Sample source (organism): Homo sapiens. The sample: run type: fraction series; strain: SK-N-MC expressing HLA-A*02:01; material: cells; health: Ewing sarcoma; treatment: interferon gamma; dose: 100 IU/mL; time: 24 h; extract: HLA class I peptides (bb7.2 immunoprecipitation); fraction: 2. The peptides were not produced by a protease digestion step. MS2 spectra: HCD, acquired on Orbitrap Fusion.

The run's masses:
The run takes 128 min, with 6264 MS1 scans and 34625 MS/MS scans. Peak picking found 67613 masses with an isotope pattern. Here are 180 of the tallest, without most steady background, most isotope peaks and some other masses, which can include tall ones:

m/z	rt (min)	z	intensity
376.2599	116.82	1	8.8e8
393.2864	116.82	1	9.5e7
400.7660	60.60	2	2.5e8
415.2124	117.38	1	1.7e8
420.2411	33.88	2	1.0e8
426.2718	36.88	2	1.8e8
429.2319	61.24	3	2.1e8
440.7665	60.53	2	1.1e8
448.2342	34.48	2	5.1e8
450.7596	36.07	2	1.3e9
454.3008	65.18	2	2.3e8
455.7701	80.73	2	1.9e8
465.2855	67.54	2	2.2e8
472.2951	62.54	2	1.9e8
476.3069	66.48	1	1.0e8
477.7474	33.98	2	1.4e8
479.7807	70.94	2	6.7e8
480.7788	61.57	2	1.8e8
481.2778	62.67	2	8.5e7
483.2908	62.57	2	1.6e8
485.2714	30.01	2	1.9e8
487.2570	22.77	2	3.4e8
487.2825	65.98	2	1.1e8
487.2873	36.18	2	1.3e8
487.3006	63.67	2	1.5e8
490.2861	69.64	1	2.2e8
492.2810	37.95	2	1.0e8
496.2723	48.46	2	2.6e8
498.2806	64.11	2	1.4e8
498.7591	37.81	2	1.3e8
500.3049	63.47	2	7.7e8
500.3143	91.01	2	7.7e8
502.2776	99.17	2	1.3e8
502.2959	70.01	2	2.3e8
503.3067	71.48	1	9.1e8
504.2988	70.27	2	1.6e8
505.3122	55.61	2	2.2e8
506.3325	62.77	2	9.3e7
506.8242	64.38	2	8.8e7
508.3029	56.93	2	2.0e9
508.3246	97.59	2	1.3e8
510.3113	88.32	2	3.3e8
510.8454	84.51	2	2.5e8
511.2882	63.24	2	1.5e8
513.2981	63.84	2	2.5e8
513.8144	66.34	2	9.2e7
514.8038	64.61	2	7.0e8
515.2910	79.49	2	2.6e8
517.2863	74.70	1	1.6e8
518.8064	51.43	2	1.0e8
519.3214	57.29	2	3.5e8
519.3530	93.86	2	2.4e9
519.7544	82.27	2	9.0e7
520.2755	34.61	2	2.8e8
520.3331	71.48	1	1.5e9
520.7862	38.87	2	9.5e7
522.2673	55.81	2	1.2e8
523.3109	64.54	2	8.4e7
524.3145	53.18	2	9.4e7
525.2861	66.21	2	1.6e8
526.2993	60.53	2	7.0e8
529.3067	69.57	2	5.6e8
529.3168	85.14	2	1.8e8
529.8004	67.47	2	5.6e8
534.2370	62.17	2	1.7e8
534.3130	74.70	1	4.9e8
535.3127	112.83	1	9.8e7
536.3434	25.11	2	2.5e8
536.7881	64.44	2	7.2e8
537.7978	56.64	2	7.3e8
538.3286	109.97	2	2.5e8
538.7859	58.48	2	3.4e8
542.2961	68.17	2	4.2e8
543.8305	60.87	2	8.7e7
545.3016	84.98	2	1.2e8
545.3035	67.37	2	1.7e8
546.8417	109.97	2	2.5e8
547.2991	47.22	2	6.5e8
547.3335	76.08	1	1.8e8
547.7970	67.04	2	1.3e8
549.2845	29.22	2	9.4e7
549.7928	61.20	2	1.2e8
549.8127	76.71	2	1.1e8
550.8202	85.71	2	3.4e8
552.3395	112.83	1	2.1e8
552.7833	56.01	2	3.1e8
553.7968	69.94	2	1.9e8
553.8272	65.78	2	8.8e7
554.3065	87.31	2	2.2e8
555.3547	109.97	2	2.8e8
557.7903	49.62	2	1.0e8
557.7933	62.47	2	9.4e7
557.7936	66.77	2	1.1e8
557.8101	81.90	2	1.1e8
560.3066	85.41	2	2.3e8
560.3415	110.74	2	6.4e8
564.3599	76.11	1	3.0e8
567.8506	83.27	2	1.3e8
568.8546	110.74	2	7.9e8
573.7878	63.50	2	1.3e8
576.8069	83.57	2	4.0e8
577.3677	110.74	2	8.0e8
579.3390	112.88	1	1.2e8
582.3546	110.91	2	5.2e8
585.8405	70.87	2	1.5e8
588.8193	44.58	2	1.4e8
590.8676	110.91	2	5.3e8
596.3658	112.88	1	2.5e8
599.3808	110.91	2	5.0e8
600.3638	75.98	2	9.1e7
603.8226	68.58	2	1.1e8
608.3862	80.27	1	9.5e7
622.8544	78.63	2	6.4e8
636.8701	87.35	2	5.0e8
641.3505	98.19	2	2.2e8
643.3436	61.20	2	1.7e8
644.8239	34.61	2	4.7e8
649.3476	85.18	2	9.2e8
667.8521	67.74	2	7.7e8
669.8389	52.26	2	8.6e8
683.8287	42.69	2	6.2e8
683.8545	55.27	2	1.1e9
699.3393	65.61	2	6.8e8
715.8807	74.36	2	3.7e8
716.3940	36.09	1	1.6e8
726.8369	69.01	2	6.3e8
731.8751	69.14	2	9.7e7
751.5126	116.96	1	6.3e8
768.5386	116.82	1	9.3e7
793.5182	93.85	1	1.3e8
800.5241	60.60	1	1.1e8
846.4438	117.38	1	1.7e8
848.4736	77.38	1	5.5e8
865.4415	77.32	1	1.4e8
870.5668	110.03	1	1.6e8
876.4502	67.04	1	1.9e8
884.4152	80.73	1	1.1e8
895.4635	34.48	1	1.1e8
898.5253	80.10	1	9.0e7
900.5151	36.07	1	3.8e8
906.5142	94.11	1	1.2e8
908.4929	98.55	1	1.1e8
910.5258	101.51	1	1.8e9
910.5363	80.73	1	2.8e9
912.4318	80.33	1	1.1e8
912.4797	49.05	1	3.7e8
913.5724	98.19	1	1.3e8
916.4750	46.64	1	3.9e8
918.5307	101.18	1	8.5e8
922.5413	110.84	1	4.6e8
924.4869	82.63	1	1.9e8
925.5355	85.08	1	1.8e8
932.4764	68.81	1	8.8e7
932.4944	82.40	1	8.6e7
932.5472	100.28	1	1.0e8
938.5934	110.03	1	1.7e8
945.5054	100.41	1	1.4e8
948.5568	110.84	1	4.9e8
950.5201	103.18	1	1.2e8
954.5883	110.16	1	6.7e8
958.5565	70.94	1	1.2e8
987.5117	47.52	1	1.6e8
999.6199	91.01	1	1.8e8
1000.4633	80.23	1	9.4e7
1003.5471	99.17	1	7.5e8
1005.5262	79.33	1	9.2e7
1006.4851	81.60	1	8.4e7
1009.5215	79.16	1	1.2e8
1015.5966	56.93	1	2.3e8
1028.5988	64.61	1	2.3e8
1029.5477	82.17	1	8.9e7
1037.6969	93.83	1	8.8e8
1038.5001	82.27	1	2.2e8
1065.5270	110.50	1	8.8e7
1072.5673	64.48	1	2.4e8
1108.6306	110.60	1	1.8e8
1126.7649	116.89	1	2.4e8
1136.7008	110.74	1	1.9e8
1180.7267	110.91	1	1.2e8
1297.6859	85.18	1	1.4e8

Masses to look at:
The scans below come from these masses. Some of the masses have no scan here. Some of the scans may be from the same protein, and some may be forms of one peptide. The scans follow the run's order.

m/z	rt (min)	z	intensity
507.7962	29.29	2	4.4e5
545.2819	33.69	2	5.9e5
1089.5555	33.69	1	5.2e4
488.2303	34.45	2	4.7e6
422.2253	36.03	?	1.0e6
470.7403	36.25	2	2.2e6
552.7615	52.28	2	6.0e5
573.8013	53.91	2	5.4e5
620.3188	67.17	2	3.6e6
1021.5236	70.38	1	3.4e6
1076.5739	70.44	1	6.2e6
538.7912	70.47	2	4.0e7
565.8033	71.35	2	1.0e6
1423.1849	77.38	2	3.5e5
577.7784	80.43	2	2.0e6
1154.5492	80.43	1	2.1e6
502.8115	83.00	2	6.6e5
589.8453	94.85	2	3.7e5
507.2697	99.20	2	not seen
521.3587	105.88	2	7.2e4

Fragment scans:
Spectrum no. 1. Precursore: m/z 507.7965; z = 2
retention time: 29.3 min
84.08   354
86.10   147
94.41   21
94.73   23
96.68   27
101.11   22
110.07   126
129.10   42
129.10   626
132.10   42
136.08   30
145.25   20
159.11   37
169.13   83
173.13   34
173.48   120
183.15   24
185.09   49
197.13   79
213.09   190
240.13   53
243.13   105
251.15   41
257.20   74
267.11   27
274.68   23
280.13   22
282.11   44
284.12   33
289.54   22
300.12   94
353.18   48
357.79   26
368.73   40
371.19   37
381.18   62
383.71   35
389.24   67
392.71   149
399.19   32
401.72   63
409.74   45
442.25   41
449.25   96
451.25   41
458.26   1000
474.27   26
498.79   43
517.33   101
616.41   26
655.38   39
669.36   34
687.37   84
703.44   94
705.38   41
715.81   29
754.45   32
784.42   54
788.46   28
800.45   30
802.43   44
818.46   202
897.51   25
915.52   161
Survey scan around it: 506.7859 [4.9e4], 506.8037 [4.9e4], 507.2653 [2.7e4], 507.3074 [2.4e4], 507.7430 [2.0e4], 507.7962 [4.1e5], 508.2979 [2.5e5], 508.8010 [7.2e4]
Potential peptides: {"VPDSVKKEL": "99%"}
From: Transcription and mRNA export factor ENY2 (ENY2, Q9NPA8)
Marked peaks: 458.26: y8²⁺, 84.08: imm. K-NH3, 818.46: y7, 213.09: internal PD, 915.52: y8, 86.10: imm. L/I, 243.13: y2-H2O, 517.33: y4, 449.25: y8-H2O²⁺, 300.12: internal PDS, 703.44: y6, 169.13: a2, 197.13: b2, 257.20: internal KK, 389.24: y3, 381.18: b4-H2O, 185.09: internal PD-CO, 409.74: y7²⁺, 282.11: internal PDS-H2O, 498.79: prec-H2O²⁺, 132.10: y1, 442.25: b8²⁺, 655.38: internal PDSVKK, 371.19: a4, 399.19: b4, 754.45: b7, 800.45: y7-H2O, 616.41: y5, 897.51: y8-H2O, 101.11: imm. K

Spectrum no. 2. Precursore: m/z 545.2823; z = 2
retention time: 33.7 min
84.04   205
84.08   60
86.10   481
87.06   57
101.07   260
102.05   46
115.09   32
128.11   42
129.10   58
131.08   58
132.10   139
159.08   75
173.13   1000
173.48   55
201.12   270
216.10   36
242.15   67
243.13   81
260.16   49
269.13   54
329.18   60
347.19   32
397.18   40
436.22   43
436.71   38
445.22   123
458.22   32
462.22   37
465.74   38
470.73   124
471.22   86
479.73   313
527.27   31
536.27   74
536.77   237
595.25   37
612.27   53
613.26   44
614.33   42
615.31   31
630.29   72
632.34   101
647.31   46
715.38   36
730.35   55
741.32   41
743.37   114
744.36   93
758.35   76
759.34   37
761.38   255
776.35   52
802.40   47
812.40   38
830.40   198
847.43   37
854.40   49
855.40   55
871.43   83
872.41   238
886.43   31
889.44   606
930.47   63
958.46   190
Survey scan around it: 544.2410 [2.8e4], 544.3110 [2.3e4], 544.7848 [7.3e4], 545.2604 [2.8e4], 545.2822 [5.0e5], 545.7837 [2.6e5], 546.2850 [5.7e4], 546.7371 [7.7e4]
Potential peptides: {"SLQERESQL": "99%"}
From: Citron Rho-interacting kinase (CIT, O14578)
Marked peaks: 173.13: a2, 889.44: y7, 86.10: imm. L/I, 479.73: b8²⁺, 201.12: b2, 101.07: imm. Q, 761.38: y6, 872.41: y7-NH3, 536.77: prec-NH3²⁺, 84.04: imm. E-H2O, 830.40: b7, 958.46: b8, 132.10: y1, 470.73: b8-H2O²⁺, 445.22: y7²⁺, 743.37: b6, 632.34: y5, 744.36: y6-NH3, 471.22: b8-NH3²⁺, 871.43: y7-H2O, 243.13: y2-NH3, 536.27: prec-H2O²⁺, 242.15: y2-H2O, 329.18: b3, 260.16: y2, 802.40: a7, 102.05: imm. E, 436.22: y7-H2O²⁺, 614.33: b5, 436.71: y7-NH3²⁺, 812.40: b7-H2O, 216.10: internal SQ, 715.38: a6, 347.19: y3, 458.22: b4, 615.31: y5-NH3

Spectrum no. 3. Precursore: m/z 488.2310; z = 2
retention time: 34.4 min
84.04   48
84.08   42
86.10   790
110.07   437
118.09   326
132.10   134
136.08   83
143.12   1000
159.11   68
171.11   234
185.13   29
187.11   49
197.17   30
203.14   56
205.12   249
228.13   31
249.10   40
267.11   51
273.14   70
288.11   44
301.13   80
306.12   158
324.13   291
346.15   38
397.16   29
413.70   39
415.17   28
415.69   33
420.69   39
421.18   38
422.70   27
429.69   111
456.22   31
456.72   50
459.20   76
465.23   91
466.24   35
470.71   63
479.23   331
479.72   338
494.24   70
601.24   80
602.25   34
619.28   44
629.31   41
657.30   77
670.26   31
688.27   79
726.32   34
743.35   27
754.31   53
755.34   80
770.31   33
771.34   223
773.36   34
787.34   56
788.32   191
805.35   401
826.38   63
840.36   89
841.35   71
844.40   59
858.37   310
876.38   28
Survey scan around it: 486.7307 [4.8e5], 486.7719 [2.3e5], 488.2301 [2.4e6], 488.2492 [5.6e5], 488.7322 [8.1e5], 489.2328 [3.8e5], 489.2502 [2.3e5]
Potential peptides: {"GLGEHYNSV": "99%"}
From: Deubiquitinase OTUD6B (OTUD6B, Q8N6M0)
Marked peaks: 143.12: a2, 86.10: imm. L/I, 110.07: imm. H, 805.35: y7, 479.72: prec-NH3²⁺, 479.23: prec-H2O²⁺, 118.09: y1, 858.37: b8, 324.13: internal GEH, 205.12: y2, 171.11: b2, 771.34: b7, 788.32: y7-NH3, 306.12: internal GEH-H2O, 429.69: b8²⁺, 840.36: b8-H2O, 136.08: imm. Y, 301.13: internal HY, 657.30: b6, 841.35: b8-NH3, 273.14: internal HY-CO, 494.24: b5, 787.34: y7-H2O, 754.31: b7-NH3, 267.11: internal EH, 187.11: y2-H2O, 84.04: imm. E-H2O, 619.28: y5, 629.31: a6, 249.10: internal EH-H2O, 420.69: b8-H2O²⁺, 421.18: b8-NH3²⁺, 466.24: a5, 602.25: y5-NH3, 228.13: b3, 415.17: internal HYN, 743.35: a7

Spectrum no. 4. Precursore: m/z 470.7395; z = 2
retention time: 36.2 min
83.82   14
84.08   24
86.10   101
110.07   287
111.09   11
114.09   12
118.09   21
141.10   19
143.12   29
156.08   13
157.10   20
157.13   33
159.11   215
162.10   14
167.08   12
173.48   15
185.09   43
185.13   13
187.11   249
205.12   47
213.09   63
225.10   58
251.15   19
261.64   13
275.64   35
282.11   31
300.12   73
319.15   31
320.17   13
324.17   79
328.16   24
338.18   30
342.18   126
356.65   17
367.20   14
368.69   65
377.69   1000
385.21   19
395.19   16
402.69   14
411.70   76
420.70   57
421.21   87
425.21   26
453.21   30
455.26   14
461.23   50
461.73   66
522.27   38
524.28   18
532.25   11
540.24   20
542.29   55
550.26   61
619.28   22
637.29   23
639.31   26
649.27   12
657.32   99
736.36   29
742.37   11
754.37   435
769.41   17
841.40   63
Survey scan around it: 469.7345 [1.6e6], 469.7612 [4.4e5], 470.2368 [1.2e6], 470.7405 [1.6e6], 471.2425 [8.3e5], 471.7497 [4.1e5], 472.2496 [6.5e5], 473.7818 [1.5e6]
Potential peptides: {"VSPDSIHSV": "99%"}
From: Transmembrane protein 43 (TMEM43, Q9BTV4)
Marked peaks: 377.69: y7²⁺, 754.37: y7, 110.07: imm. H, 187.11: b2, 159.11: a2, 342.18: y3, 86.10: imm. L/I, 657.32: y6, 421.21: y8²⁺, 324.17: y3-H2O, 300.12: internal SPD, 461.73: prec-H2O²⁺, 368.69: b7²⁺, 841.40: y8, 213.09: internal PD, 550.26: internal PDSIH, 225.10: internal HS, 542.29: y5, 205.12: y2, 185.09: internal SP, 282.11: internal SPD-H2O, 338.18: internal SIH, 453.21: internal DSIH, 736.36: b7, 425.21: internal SIHS, 639.31: y6-H2O, 637.29: internal PDSIHS, 118.09: y1, 157.10: internal SP-CO, 251.15: internal IH, 524.28: y5-H2O, 455.26: y4, 320.17: internal SIH-H2O, 167.08: internal SP-H2O

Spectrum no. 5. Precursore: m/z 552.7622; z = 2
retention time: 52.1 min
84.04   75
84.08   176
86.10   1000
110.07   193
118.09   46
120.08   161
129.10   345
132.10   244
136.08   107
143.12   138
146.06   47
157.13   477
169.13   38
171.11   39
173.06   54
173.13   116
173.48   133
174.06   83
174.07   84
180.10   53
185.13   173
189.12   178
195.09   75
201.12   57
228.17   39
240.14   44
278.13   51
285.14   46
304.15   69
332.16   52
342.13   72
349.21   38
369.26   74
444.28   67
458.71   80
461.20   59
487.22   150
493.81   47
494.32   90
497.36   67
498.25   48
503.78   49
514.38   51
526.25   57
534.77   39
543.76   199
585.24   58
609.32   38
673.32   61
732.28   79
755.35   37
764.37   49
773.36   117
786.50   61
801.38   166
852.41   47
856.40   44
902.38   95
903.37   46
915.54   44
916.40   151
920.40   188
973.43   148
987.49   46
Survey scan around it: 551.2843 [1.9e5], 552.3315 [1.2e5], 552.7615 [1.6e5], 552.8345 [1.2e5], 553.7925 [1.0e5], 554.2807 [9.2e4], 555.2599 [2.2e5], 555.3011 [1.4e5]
Potential peptides: {"ALM(+15.99)GHFQDGL": "99%"}
From: Apoptosis facilitator Bcl-2-like protein 14 (BCL2L14, Q9BZR8)
Marked peaks: 86.10: imm. L/I, 157.13: a2, 132.10: y1, 543.76: prec-H2O²⁺, 110.07: imm. H, 920.40: y8, 189.12: y2, 185.13: b2, 801.38: b7, 120.08: imm. F, 916.40: b8, 487.22: b9²⁺, 973.43: b9, 773.36: y7, 902.38: y8-H2O, 458.71: b8²⁺, 84.04: imm. Q-NH3, 195.09: internal GH, 342.13: internal M(+15.99)GH, 304.15: y3, 673.32: b6, 526.25: b5, 173.06: internal DG, 332.16: b3, 498.25: a5, 852.41: b8-CH4SO, 285.14: internal HF, 903.37: y8-NH3, 856.40: y8-CH4SO, 171.11: y2-H2O, 609.32: b6-CH4SO, 755.35: y7-H2O

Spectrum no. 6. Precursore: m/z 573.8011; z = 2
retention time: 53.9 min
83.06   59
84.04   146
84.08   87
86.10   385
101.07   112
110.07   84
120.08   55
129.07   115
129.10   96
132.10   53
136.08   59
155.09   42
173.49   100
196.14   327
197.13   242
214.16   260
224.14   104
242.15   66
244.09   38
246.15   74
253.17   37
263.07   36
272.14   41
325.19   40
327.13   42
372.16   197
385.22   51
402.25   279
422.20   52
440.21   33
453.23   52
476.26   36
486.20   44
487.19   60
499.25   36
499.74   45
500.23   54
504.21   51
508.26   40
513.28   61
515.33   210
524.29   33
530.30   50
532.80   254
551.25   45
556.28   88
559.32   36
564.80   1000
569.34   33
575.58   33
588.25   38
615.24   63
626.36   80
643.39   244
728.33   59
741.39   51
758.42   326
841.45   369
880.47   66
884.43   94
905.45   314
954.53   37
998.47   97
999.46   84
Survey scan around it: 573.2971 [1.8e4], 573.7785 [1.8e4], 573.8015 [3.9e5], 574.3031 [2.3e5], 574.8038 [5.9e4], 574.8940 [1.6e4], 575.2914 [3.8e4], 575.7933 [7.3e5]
Potential peptides: {"QIM(+15.99)DQLRNL": "99%"}
From: Mediator of RNA polymerase II transcription subunit 30 (MED30, Q96HR3)
Marked peaks: 564.80: prec-H2O²⁺, 86.10: imm. L/I, 841.45: y7-CH4SO, 758.42: y6, 905.45: y7, 402.25: y3, 214.16: a2, 643.39: y5, 515.33: y4, 372.16: b3-NH3, 84.04: imm. Q-NH3, 101.07: a1, 224.14: b2-H2O, 998.47: b8-NH3, 884.43: b7-NH3, 626.36: y5-NH3, 246.15: y2, 242.15: b2, 615.24: b5-NH3, 513.28: internal DQLR, 487.19: b4-NH3, 728.33: b6-NH3, 132.10: y1, 453.23: y7²⁺, 385.22: y3-NH3, 504.21: b4, 741.39: y6-NH3, 499.74: b8-NH3²⁺, 486.20: b4-H2O, 508.26: b8²⁺, 325.19: b3-CH4SO, 244.09: internal DQ, 954.53: y8-CH4SO, 499.25: b8-H2O²⁺, 263.07: internal M(+15.99)D, 440.21: b4-CH4SO

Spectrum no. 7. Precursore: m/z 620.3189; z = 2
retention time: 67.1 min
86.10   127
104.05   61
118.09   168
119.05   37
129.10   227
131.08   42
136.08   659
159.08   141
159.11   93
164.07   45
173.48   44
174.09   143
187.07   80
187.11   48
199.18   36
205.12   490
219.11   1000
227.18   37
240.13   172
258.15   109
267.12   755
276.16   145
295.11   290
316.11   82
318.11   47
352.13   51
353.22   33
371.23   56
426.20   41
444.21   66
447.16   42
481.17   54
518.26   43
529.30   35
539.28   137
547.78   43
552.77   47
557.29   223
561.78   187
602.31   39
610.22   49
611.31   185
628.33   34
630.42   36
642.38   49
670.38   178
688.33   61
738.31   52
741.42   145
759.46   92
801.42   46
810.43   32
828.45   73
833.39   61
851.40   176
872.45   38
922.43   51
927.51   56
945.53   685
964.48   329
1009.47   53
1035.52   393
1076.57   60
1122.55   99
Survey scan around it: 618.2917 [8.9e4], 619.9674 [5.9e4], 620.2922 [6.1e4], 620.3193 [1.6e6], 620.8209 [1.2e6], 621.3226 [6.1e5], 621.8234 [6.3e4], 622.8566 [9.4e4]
Potential peptides: {"YMGEEKLIASV": "99%"}
From: Exosome complex component RRP4 (EXOSC2, Q13868)
Marked peaks: 267.12: a2, 945.53: y9, 136.08: imm. Y, 205.12: y2, 1035.52: b9, 964.48: b8, 295.11: b2, 561.78: b10²⁺, 611.31: prec-H2O²⁺, 851.40: b7, 118.09: y1, 276.16: y3, 159.08: internal AS, 86.10: imm. L/I, 258.15: y3-H2O, 1122.55: b10, 759.46: y7, 316.11: internal GEE, 187.07: internal GE, 444.21: internal GEEK, 104.05: imm. M, 833.39: b7-H2O, 1076.57: y10, 371.23: y4-H2O, 927.51: y9-H2O, 481.17: b4, 738.31: b6, 352.13: b3, 610.22: b5, 187.11: y2-H2O, 552.77: b10-H2O²⁺, 318.11: internal MGE, 518.26: b9²⁺, 447.16: internal MGEE, 131.08: internal AS-CO, 426.20: b7²⁺, 227.18: internal LI, 199.18: internal LI-CO, 630.42: y6

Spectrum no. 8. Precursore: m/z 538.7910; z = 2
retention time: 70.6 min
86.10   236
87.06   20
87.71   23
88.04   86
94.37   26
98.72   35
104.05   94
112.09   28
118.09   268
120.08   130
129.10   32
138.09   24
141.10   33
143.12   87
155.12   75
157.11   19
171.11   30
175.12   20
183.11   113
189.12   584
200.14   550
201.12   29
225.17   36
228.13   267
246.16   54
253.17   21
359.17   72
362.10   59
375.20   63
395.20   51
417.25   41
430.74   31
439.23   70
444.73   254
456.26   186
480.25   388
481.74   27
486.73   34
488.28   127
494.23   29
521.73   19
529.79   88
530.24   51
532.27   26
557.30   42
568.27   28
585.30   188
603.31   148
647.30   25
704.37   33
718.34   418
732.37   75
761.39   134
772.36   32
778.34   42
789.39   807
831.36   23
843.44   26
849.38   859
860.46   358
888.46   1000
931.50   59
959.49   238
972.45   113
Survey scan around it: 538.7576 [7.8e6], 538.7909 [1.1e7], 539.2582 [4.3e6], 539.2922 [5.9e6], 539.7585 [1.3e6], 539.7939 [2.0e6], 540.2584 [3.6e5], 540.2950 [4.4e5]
Potential peptides: {"RLADEFGVAV": "99%"}
From: DNA repair protein RAD51 homolog 1 (RAD51, Q06609)
Marked peaks: 888.46: b8, 789.39: b7, 189.12: y2, 718.34: y7-H2O, 480.25: b9²⁺, 860.46: a8, 118.09: y1, 444.73: b8²⁺, 959.49: b9, 86.10: imm. L/I, 585.30: b5, 456.26: b4, 603.31: y6-H2O, 761.39: a7, 120.08: imm. F, 529.79: prec-H2O²⁺, 88.04: imm. D, 732.37: b6, 439.23: b4-NH3, 931.50: a9, 395.20: b7²⁺, 557.30: a5, 704.37: a6, 772.36: b7-NH3, 171.11: y2-H2O, 568.27: b5-NH3, 112.09: imm. R-NH3, 253.17: b2-NH3
Probably co-isolated: NLMDDIERA (2+, m/z 538.76): 228.13: b2, 246.16: y2, 359.17: b3, 375.20: y3, 488.28: y4, 849.38: y7

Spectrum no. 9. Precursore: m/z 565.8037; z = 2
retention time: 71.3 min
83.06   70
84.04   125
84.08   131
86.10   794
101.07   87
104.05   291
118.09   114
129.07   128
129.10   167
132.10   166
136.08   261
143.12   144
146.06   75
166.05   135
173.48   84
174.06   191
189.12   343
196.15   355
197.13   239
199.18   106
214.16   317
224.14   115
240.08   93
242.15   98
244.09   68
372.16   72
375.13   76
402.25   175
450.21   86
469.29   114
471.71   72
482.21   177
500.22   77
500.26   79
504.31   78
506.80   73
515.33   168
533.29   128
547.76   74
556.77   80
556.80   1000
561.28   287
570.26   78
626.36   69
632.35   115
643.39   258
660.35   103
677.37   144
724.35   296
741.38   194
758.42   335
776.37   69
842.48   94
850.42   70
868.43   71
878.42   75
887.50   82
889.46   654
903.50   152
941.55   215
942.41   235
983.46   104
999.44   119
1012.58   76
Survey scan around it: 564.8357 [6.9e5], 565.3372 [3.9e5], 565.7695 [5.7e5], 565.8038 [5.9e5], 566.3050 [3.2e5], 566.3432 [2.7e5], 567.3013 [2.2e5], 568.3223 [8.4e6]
Against scan 6, this peptide measures about 15.99 Da lighter. Shared peaks include that scan's b2, y1, y3, y4, y5 and y6. Moved by the same mass, divided by the ion's charge: that scan's b8²⁺ to 500.26, y7 to 889.46.
Potential peptides: {"QIMDQLRNL": "99%"}
From: Mediator of RNA polymerase II transcription subunit 30 (MED30, Q96HR3)
Marked peaks: 556.80: prec-H2O²⁺, 86.10: imm. L/I, 889.46: y7, 758.42: y6, 214.16: a2, 104.05: imm. M, 643.39: y5, 402.25: y3, 515.33: y4, 132.10: y1, 84.04: imm. Q-NH3, 224.14: b2-H2O, 242.15: b2, 101.07: a1, 500.26: b8²⁺, 375.13: internal MDQ, 868.43: b7-NH3, 626.36: y5-NH3, 244.09: internal DQ

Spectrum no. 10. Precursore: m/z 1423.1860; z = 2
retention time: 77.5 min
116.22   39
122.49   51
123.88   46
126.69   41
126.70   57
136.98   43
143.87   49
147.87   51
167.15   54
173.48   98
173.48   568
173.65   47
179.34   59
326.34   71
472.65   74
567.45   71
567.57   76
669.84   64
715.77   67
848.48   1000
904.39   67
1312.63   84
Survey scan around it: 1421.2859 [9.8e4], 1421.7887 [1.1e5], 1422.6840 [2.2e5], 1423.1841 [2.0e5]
Potential peptides: unidentified

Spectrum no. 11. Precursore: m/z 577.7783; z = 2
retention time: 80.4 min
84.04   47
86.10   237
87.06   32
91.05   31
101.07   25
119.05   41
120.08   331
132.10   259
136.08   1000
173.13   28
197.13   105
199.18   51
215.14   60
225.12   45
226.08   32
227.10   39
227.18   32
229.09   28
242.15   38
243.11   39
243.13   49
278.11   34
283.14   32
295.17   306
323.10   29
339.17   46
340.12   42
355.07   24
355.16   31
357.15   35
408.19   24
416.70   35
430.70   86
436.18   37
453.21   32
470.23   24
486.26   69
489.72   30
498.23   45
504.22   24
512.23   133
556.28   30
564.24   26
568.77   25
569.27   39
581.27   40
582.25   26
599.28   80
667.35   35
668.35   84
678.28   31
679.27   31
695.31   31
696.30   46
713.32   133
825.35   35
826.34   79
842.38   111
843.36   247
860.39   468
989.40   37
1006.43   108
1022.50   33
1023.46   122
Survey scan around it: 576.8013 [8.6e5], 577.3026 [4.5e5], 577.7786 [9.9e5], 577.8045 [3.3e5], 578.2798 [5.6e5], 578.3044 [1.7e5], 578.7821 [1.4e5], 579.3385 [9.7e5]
Potential peptides: {"ELNNQNFYL": "99%"}
From: Citron Rho-interacting kinase (CIT, O14578)
Marked peaks: 136.08: imm. Y, 860.39: b7, 120.08: imm. F, 295.17: y2, 132.10: y1, 843.36: b7-NH3, 86.10: imm. L/I, 713.32: b6, 1023.46: b8, 842.38: b7-H2O, 1006.43: b8-NH3, 599.28: b5, 215.14: a2, 243.13: b2, 84.04: imm. E-H2O, 339.17: b3-H2O, 696.30: b6-NH3, 225.12: b2-H2O, 581.27: b5-H2O, 243.11: internal NQ, 569.27: prec-NH3²⁺, 357.15: internal NNQ, 87.06: imm. N, 453.21: b4-H2O, 695.31: b6-H2O, 556.28: y4, 229.09: internal NN, 582.25: b5-NH3, 101.07: imm. Q, 568.77: prec-H2O²⁺, 470.23: internal LNNQ, 504.22: internal NQNF

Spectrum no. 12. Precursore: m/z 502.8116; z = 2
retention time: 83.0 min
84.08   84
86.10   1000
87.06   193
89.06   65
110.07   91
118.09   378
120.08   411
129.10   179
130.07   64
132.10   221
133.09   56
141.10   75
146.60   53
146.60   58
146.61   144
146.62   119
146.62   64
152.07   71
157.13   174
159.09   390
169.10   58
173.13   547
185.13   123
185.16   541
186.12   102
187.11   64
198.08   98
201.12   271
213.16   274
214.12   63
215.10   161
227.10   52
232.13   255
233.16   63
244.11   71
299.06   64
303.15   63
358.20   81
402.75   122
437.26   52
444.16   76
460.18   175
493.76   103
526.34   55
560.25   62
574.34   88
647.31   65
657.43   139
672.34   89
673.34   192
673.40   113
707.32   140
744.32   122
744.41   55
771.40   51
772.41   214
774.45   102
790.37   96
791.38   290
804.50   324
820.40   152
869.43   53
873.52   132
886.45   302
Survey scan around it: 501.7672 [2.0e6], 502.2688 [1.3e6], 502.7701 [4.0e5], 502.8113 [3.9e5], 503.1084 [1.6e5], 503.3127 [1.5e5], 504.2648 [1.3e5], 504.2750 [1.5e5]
Potential peptides: {"SLFGGKIAVL": "90%"}
From: WD repeat-containing protein 27 (WDR27, A2RRH5)
Marked peaks: 86.10: imm. L/I, 173.13: a2, 120.08: imm. F, 804.50: y8, 213.16: y2-H2O, 201.12: b2, 132.10: y1, 657.43: y7, 873.52: b9, 402.75: y8²⁺, 774.45: b8, 84.08: imm. K-NH3, 437.26: b9²⁺

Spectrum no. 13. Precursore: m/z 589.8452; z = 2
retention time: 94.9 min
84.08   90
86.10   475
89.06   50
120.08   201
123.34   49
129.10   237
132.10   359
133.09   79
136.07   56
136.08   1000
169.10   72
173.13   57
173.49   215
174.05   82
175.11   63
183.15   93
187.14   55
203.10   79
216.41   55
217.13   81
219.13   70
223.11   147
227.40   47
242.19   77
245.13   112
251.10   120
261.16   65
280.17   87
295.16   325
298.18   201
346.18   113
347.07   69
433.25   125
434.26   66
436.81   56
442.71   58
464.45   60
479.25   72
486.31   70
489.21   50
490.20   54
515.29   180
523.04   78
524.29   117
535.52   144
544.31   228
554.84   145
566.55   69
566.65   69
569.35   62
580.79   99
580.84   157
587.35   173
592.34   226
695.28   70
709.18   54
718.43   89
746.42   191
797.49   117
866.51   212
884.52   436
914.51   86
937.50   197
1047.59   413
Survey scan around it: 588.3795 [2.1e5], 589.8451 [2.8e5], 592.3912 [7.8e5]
Potential peptides: {"KLPFTPLSYI": "99%"}
From: Calcium load-activated calcium channel (TMCO1, Q9UM00)
Marked peaks: 136.08: imm. Y, 86.10: imm. L/I, 884.52: b8, 1047.59: b9, 132.10: y1, 295.16: y2, 592.34: y5, 866.51: b8-H2O, 120.08: imm. F, 298.18: internal PLS, 937.50: y8, 515.29: b9-H2O²⁺, 587.35: b5, 580.84: prec-H2O²⁺, 223.11: internal SY-CO, 251.10: internal SY, 797.49: b7, 524.29: b9²⁺, 346.18: internal PFT, 245.13: internal PF, 84.08: imm. K-NH3, 280.17: internal PLS-H2O, 217.13: internal PF-CO, 242.19: b2, 486.31: b4, 569.35: b5-H2O

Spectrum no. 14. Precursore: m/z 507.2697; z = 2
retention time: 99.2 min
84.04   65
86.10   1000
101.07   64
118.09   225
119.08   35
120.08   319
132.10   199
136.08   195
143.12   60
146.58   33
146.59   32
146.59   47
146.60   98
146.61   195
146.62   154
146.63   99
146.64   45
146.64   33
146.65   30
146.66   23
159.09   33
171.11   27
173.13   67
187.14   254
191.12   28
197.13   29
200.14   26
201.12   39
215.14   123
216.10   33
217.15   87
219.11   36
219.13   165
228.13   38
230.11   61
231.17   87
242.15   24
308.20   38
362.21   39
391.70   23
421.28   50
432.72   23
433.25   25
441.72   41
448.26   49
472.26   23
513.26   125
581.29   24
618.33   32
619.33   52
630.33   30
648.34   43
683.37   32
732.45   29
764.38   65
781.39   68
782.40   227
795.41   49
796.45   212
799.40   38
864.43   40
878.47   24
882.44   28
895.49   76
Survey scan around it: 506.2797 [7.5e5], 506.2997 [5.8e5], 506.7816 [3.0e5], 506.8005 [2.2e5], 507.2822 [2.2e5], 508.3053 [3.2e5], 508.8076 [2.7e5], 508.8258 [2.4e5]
Potential peptides: {"TLFASQFSL": "99%"}
From: TBC1 domain family member 4 (TBC1D4, O60343)
Marked peaks: 86.10: imm. L/I, 120.08: imm. F, 187.14: a2, 132.10: y1, 219.13: y2, 215.14: b2, 781.39: y7-H2O, 84.04: imm. Q-NH3, 101.07: imm. Q, 795.41: b7, 648.34: b6, 864.43: b8-H2O, 201.12: y2-H2O, 362.21: b3, 799.40: y7, 219.11: internal FA, 216.10: internal SQ, 630.33: b6-H2O, 197.13: b2-H2O, 191.12: internal FA-CO, 882.44: b8, 433.25: b4, 581.29: y5

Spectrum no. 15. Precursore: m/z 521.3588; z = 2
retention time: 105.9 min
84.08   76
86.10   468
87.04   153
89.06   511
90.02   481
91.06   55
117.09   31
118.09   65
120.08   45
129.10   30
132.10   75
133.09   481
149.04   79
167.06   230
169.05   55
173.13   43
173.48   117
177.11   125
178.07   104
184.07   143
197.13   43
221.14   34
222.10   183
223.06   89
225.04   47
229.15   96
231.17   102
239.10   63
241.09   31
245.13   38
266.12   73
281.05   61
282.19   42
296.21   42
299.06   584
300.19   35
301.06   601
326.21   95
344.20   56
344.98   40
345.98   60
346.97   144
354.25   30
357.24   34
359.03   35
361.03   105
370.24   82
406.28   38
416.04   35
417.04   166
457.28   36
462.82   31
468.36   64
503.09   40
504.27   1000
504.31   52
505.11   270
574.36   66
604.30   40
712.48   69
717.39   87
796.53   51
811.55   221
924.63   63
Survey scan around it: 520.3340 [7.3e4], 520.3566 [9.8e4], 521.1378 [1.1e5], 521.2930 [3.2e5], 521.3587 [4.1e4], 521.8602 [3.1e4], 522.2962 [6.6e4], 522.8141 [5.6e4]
Potential peptides: {"KILIPFVLV": "50%"}
From: GPI ethanolamine phosphate transferase 1 (PIGN, O95427), if the peptide is right
Marked peaks: 86.10: imm. L/I, 811.55: b7, 231.17: y2, 84.08: imm. K-NH3, 712.48: b6, 574.36: y5, 118.09: y1, 468.36: b4, 924.63: b8, 120.08: imm. F, 406.28: b7²⁺, 462.82: b8²⁺

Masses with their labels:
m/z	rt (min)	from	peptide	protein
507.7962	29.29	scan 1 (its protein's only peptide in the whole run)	VPDSVKKEL	ENY2 (rests on one peptide)
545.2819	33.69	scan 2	SLQERESQL	CIT
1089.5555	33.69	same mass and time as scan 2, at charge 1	SLQERESQL	CIT
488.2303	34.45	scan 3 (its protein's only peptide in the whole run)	GLGEHYNSV	OTUD6B (rests on one peptide)
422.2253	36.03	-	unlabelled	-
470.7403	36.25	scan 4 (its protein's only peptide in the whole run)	VSPDSIHSV	TMEM43 (rests on one peptide)
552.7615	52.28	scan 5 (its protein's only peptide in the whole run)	ALM(+15.99)GHFQDGL	BCL2L14 (rests on one peptide)
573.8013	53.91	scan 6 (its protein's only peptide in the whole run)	QIM(+15.99)DQLRNL	MED30 (rests on one peptide)
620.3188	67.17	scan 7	YMGEEKLIASV	EXOSC2
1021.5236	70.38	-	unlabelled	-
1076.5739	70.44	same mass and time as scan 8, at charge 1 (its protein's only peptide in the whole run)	RLADEFGVAV	RAD51 (rests on one peptide)
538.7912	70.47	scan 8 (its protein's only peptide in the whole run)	RLADEFGVAV	RAD51 (rests on one peptide)
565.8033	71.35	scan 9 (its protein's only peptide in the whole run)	QIMDQLRNL	MED30 (rests on one peptide)
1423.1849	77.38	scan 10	unlabelled	-
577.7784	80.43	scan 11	ELNNQNFYL	CIT
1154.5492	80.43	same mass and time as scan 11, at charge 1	ELNNQNFYL	CIT
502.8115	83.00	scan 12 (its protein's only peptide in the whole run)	SLFGGKIAVL	WDR27 (rests on one peptide)
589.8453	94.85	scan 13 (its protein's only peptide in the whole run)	KLPFTPLSYI	TMCO1 (rests on one peptide)
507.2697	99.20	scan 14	TLFASQFSL	TBC1D4
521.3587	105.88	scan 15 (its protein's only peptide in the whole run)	KILIPFVLV (uncertain)	PIGN, if the peptide is right (rests on one peptide)

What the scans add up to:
- Scans 2 and 11: 2 peptides of Citron Rho-interacting kinase (CIT, O14578). These scans cover residues 882-890 and 962-970 of its 2027 residues.